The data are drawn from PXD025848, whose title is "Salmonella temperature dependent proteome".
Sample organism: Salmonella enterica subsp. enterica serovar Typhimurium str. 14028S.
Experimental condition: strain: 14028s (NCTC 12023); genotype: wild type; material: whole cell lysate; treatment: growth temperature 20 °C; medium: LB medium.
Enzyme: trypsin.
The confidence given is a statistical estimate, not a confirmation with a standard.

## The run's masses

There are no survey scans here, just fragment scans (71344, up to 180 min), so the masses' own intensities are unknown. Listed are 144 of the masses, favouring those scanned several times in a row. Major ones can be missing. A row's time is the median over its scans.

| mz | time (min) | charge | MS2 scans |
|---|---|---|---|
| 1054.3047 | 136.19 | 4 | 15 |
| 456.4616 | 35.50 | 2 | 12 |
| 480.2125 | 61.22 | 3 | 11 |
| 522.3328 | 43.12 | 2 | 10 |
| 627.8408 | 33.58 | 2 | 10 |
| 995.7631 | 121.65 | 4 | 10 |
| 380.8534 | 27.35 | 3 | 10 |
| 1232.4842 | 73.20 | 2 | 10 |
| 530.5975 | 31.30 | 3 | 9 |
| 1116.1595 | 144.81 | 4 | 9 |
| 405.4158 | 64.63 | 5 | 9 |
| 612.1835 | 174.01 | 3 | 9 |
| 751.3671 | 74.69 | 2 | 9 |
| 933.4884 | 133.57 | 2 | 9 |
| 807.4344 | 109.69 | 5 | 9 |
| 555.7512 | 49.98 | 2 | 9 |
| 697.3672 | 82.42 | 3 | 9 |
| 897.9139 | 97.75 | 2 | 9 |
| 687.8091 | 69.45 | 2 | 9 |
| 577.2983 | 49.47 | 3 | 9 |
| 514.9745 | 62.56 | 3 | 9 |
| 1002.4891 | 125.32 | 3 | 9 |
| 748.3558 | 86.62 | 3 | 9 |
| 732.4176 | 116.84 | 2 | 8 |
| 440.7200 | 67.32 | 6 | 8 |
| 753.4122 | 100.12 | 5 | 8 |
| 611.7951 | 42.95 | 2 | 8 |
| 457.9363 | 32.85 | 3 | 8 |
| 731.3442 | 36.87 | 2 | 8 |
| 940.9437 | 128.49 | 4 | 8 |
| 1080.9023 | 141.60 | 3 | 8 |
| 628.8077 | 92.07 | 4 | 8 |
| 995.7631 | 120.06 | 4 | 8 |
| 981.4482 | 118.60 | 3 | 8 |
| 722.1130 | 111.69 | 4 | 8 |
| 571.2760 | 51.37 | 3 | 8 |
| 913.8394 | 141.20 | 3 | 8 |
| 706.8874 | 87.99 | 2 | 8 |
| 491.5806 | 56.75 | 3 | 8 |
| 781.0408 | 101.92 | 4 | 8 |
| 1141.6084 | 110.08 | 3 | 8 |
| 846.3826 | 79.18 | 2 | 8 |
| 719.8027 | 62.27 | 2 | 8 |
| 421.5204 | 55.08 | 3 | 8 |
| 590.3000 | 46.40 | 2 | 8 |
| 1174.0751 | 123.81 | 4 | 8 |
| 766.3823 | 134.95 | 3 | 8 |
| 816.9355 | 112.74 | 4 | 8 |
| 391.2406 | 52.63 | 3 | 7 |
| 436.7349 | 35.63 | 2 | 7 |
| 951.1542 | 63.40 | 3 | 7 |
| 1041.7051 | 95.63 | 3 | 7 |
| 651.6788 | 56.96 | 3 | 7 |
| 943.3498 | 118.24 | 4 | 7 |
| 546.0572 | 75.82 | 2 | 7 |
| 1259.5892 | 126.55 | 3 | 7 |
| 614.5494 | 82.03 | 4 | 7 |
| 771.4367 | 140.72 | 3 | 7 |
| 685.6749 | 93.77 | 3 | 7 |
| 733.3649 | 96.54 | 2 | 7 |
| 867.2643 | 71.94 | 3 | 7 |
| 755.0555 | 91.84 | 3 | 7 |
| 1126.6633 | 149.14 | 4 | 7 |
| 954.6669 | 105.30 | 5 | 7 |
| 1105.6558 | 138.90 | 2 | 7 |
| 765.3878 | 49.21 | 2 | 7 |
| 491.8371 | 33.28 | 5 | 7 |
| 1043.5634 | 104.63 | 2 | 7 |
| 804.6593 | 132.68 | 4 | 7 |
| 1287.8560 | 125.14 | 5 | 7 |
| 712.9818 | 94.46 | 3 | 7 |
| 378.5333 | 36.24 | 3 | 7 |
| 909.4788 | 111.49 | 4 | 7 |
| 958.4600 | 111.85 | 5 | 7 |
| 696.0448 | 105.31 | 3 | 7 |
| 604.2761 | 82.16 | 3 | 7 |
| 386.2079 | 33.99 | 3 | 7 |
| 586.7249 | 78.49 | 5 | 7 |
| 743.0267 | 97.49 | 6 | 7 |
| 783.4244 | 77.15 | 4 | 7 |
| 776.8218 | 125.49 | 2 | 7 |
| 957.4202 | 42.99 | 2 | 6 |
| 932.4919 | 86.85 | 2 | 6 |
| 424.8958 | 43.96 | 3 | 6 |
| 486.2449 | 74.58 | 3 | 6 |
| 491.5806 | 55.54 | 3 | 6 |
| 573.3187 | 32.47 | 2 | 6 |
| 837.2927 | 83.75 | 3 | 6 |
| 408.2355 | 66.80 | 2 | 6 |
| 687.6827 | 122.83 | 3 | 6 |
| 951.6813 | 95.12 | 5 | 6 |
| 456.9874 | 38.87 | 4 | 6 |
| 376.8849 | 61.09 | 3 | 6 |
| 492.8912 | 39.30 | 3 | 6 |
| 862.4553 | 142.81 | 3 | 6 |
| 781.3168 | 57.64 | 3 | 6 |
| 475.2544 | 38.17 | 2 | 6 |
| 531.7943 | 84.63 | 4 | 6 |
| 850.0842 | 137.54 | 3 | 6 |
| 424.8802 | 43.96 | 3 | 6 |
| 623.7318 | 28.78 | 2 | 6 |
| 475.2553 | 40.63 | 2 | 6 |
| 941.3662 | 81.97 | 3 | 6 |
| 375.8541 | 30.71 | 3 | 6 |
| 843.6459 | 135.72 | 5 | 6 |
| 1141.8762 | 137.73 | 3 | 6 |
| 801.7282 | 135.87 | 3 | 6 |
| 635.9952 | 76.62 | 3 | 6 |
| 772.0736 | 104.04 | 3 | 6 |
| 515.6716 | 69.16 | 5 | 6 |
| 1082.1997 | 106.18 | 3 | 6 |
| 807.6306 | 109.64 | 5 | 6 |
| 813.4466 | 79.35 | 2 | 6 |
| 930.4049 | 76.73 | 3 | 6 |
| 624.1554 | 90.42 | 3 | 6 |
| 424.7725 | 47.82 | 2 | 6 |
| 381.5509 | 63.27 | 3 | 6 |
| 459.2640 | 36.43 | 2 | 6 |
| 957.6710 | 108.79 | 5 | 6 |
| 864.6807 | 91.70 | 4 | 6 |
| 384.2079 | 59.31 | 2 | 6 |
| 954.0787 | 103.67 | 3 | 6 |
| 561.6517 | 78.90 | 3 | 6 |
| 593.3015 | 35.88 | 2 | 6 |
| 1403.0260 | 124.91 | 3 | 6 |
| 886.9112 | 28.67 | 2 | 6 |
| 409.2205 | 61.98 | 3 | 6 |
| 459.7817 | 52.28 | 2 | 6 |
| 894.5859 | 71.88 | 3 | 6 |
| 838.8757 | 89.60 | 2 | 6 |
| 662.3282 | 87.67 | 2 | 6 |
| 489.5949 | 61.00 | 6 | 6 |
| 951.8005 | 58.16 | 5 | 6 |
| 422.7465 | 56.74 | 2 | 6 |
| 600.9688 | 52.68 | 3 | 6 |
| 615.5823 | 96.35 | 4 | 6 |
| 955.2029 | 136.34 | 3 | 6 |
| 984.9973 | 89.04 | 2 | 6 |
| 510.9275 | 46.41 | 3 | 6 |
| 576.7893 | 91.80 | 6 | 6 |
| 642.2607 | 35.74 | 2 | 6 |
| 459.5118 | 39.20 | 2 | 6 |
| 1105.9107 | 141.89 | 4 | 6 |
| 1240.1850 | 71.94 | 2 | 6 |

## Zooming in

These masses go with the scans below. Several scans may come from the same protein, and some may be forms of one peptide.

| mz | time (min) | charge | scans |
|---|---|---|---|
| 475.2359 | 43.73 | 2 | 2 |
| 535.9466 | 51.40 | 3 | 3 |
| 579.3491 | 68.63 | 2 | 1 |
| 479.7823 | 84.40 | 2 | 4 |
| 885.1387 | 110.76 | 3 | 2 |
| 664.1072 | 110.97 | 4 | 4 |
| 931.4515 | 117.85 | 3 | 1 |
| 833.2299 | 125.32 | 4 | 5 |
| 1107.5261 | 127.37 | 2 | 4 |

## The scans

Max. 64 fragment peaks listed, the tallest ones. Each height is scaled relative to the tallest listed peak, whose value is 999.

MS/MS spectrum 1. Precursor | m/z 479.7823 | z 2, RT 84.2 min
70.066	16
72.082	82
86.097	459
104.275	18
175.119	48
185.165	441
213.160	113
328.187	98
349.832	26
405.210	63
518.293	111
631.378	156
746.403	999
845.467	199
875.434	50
Annotated peaks: 72.082 imm. V; 86.097 imm. L/I; 175.119 y1; 185.165 a2; 213.160 b2; 328.187 b3; 405.210 y3; 518.293 y4; 631.378 y5; 746.403 y6; 845.467 y7
Matches:
1) IVDLLTER (confidence 99%)

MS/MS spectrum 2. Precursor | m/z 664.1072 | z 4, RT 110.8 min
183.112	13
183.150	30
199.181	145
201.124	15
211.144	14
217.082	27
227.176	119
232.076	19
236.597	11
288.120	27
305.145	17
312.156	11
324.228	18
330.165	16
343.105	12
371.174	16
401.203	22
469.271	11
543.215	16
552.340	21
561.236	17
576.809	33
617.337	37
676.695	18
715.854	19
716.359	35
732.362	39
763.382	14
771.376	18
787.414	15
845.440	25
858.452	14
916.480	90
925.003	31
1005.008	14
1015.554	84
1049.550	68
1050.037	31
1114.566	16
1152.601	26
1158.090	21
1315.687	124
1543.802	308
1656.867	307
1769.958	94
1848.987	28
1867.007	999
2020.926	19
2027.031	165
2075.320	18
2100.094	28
Annotated peaks: 183.112 internal LS-H2O; 183.150 internal PL-CO; 199.181 a2; 201.124 internal LS; 211.144 internal PL; 217.082 internal SE; 227.176 b2; 232.076 internal AC(cam); 288.120 internal SEA; 312.156 internal LSE-H2O; 324.228 internal PLI; 330.165 internal LSE; 371.174 internal C(cam)PL; 401.203 internal LSEA; 552.340 internal PLILD; 576.809 y10++; 617.337 y5; 715.854 y12++; 732.362 y6; 763.382 y13-H2O++; 845.440 y7; 916.480 y8; 925.003 y16-H2O++; 1005.008 y17-H2O++; 1015.554 y9; 1049.550 y18++; 1152.601 y10; 1315.687 y11; 1543.802 y13; 1656.867 y14; 1769.958 y15; 1848.987 y16-H2O; 1867.007 y16; 2027.031 y17
Matches:
1) LLLSEAC(cam)PLILDYHVALDNAREK (confidence 99%)

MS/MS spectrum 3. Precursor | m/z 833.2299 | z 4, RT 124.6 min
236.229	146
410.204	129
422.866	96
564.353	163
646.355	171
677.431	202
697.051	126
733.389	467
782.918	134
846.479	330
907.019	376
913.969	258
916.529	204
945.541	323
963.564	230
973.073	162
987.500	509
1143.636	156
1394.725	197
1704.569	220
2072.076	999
Annotated peaks: 564.353 b5; 646.355 y6; 677.431 b6; 733.389 y7; 846.479 y8; 916.529 b17++; 945.541 y9; 973.073 b18++; 1143.636 b22++
Matches:
1) TVLHLIPSGILREN(deam)VTSIIGNGVVLSPSALMK (confidence 60%)
2) TVLHLIPSGILRENVTSIIGN(deam)GVVLSPSALMK (confidence 15%)
3) another sequence or form (confidence 25%)

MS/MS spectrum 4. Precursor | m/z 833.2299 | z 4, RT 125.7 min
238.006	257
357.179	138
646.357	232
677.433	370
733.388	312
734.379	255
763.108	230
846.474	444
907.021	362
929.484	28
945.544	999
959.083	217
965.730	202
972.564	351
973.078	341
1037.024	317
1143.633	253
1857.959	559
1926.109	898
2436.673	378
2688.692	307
Annotated peaks: 646.357 y6; 677.433 b6; 733.388 y7; 846.474 y8; 907.021 b17-H2O++; 945.544 y9; 972.564 b18++; 1143.633 b22++; 1926.109 b18-H2O
Matches:
1) TVLHLIPSGILRENVTSIIGN(deam)GVVLSPSALMK (confidence 55%)
2) another sequence or form (confidence 45%)

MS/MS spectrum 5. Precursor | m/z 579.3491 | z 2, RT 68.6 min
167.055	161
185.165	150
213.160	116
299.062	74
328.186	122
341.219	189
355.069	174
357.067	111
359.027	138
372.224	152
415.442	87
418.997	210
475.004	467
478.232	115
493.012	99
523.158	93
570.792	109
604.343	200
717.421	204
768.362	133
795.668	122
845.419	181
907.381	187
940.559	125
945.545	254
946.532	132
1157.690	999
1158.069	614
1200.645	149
Compared with scan 1, this peptide measures about 199.13 Da heavier. Recurring here: that scan's b2 and b3. Moved by the same mass: that scan's y3 to 604.343 (y5 here), y4 to 717.421 (y6 here), y6 to 945.545 (y8 here).
Annotated peaks: 185.165 a2; 213.160 b2; 328.186 b3; 604.343 y5; 717.421 y6; 940.559 b8; 945.545 y8; 1157.690 precursor
Matches:
1) IVDLLTERAK (confidence 99%)

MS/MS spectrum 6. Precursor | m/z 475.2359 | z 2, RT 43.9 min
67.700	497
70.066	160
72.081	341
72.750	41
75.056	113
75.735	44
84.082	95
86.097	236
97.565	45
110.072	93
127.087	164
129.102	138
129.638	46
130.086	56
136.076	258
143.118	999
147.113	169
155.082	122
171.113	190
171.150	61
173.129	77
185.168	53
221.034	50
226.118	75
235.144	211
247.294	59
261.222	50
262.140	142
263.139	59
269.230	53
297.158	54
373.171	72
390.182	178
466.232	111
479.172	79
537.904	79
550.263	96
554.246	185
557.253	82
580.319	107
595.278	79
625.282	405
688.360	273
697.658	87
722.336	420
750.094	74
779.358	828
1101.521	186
Annotated peaks: 70.066 imm. P; 84.082 imm. K-NH3; 86.097 imm. L/I; 127.087 internal GP-CO; 129.102 y1-H2O; 130.086 y1-NH3; 136.076 imm. Y; 143.118 a2; 147.113 y1; 155.082 internal GP; 171.113 b2; 226.118 internal GPA; 262.140 y2; 373.171 y3-H2O; 390.182 y7++; 466.232 precursor-H2O++; 554.246 y4; 625.282 y5; 722.336 y6; 779.358 y7
Matches:
1) GIGPAYEDK (confidence 99%)

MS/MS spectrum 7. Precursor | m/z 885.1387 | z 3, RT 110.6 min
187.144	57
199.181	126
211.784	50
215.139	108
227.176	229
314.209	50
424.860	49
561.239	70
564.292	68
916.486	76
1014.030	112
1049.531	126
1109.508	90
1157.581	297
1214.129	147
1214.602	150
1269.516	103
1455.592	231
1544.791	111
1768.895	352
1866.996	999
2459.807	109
The same neutral mass as scan 2, at another charge and at about the same time. The peaks in common include scan 2's b2, y8, y16 and y18++.
Annotated peaks: 199.181 a2; 227.176 b2; 314.209 internal LLS; 916.486 y8; 1014.030 y17++; 1049.531 y18++; 1157.581 y20++; 1214.129 y21++; 1866.996 y16
Matches:
1) LLLSEAC(cam)PLILDYHVALDNAREK (confidence 90%)

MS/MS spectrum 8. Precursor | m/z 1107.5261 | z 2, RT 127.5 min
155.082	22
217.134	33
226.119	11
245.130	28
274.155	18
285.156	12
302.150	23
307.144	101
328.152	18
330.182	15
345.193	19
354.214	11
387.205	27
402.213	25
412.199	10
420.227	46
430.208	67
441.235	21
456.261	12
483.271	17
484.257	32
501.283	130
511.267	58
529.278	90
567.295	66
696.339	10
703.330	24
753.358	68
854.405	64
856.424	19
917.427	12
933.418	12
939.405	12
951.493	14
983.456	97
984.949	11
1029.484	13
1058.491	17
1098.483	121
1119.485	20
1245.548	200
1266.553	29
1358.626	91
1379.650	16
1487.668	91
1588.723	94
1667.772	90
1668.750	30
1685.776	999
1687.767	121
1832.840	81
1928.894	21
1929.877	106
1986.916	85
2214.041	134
Annotated peaks: 155.082 internal GP; 217.134 internal PF-CO; 226.119 internal AGP; 245.130 internal PF; 285.156 b4; 302.150 internal GPF; 307.144 y2; 328.152 internal PTE; 420.227 y3; 441.235 internal PTEL; 501.283 a6; 511.267 b6-H2O; 529.278 b6; 567.295 y4; 696.339 y5; 703.330 internal PTELFD; 753.358 y6; 854.405 y7; 856.424 b9; 951.493 b10-H2O; 983.456 y8; 984.949 y17-H2O++; 1029.484 y18++; 1098.483 y9; 1245.548 y10; 1358.626 y11; 1487.668 y12; 1588.723 y13; 1667.772 y14-H2O; 1668.750 y14-NH3; 1685.776 y14; 1832.840 y15; 1929.877 y16; 1986.916 y17; 2214.041 precursor
Matches:
1) VGAGPFPTELFDETGEFLC(cam)K (confidence 99%)

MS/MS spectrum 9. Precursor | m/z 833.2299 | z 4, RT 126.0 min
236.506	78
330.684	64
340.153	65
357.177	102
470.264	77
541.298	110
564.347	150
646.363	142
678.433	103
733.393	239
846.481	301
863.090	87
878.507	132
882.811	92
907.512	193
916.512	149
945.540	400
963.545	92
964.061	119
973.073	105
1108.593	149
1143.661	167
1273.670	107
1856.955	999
Annotated peaks: 564.347 b5; 646.363 y6; 733.393 y7; 846.481 y8; 907.512 b17-H2O++; 916.512 b17++; 945.540 y9; 964.061 b18-H2O++; 973.073 b18++; 1143.661 b22++
Matches:
1) TVLHLIPSGILREN(deam)VTSIIGNGVVLSPSALMK (confidence 45%)
2) TVLHLIPSGILRENVTSIIGN(deam)GVVLSPSALMK (confidence 25%)
3) another sequence or form (confidence 30%)

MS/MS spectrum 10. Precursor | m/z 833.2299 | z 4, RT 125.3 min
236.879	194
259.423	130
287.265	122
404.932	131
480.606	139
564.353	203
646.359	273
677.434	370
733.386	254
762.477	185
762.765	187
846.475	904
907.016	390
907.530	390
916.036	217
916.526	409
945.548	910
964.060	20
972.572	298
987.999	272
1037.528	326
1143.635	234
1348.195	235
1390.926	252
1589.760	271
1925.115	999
Annotated peaks: 564.353 b5; 646.359 y6; 677.434 b6; 733.386 y7; 762.765 b22+++; 846.475 y8; 907.016 b17-H2O++; 907.530 b17-NH3++; 916.036 b17++; 945.548 y9; 964.060 b18-NH3++; 972.572 b18++; 1143.635 b22++
Matches:
1) TVLHLIPSGILRENVTSIIGN(deam)GVVLSPSALMK (confidence 80%)
2) another sequence or form (confidence 20%)

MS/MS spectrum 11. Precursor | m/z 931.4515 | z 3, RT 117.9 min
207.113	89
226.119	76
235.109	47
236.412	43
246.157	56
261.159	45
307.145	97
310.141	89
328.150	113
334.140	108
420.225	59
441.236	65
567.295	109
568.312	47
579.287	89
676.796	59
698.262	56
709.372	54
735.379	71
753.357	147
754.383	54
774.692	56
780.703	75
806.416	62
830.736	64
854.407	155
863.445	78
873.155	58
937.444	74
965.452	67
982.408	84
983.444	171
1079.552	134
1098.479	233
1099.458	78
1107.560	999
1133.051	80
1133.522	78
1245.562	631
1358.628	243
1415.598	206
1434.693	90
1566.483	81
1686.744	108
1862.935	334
Compared with scan 8, the neutral mass is about 578.30 Da heavier. The peaks in common include scan 8's y3, y4, y6, y7, y8, y9, y10 and y11. Moved by the same mass: that scan's b4 to 863.445 (b9 here), b6 to 1107.560 (b11 here), b9 to 1434.693 (b14 here).
Annotated peaks: 207.113 a2; 226.119 internal AGP; 235.109 b2; 261.159 internal LF; 307.145 y2; 310.141 internal PTE-H2O; 328.150 internal PTE; 334.140 internal GEF; 420.225 y3; 441.236 internal PTEL; 567.295 y4; 579.287 b5; 735.379 b7; 753.357 y6; 806.416 b8; 854.407 y7; 863.445 b9; 965.452 y16++; 983.444 y8; 1098.479 y9; 1107.560 b11; 1245.562 y10; 1358.628 y11; 1434.693 b14
Matches:
1) AYSTRVGAGPFPTELFDETGEFLC(cam)K (confidence 99%)

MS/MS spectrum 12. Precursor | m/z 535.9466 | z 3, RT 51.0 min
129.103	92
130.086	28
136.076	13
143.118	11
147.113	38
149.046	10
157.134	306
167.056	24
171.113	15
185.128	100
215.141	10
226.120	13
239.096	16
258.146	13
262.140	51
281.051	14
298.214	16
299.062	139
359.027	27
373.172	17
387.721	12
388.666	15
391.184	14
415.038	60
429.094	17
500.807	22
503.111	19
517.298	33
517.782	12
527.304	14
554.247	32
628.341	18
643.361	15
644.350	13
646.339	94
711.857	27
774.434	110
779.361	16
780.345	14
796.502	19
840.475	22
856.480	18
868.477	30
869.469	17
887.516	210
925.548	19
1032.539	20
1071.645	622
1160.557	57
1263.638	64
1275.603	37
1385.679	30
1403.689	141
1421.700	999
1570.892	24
Against scan 6, the neutral mass is about 656.36 Da heavier. Shared peaks include scan 6's y1, y2, y4 and y7.
Annotated peaks: 129.103 y1-H2O; 130.086 y1-NH3; 136.076 imm. Y; 143.118 internal IG-CO; 147.113 y1; 157.134 a2; 171.113 internal IG; 185.128 b2; 226.120 internal GPA; 262.140 y2; 373.172 y3-H2O; 391.184 y3; 554.247 y4; 779.361 y7; 1263.638 y12; 1403.689 y14-H2O; 1421.700 y14
Matches:
1) AIGTTGRGIGPAYEDK (confidence 90%)
Apparently also in the isolation window: ALLKEAGLEK (2+, m/z 536.32): 298.214 b3; 517.298 y5; 646.339 y6; 774.434 y7; 887.516 y8

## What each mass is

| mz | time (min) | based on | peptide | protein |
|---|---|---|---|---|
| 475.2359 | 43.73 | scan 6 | GIGPAYEDK | purA |
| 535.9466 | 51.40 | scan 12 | AIGTTGRGIGPAYEDK | purA |
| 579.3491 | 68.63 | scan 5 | IVDLLTERAK | purA |
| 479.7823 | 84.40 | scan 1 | IVDLLTER | purA |
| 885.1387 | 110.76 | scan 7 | LLLSEAC(cam)PLILDYHVALDNAREK | purA |
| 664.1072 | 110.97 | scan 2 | LLLSEAC(cam)PLILDYHVALDNAREK | purA |
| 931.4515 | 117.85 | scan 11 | AYSTRVGAGPFPTELFDETGEFLC(cam)K | purA |
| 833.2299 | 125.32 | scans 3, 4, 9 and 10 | TVLHLIPSGILRENVTSIIGN(deam)GVVLSPSALMK (uncertain) | purA, if the peptide is right |
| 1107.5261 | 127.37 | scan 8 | VGAGPFPTELFDETGEFLC(cam)K | purA |

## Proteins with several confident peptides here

- Scans 1, 2, 5, 6, 7, 8, 11 and 12: 7 peptides of Adenylosuccinate synthetase (purA, P65882). These scans cover residues 20-29, 98-120, 126-141 and 269-293 of its 432 residues. Scans 3, 4, 9 and 10 may belong here too.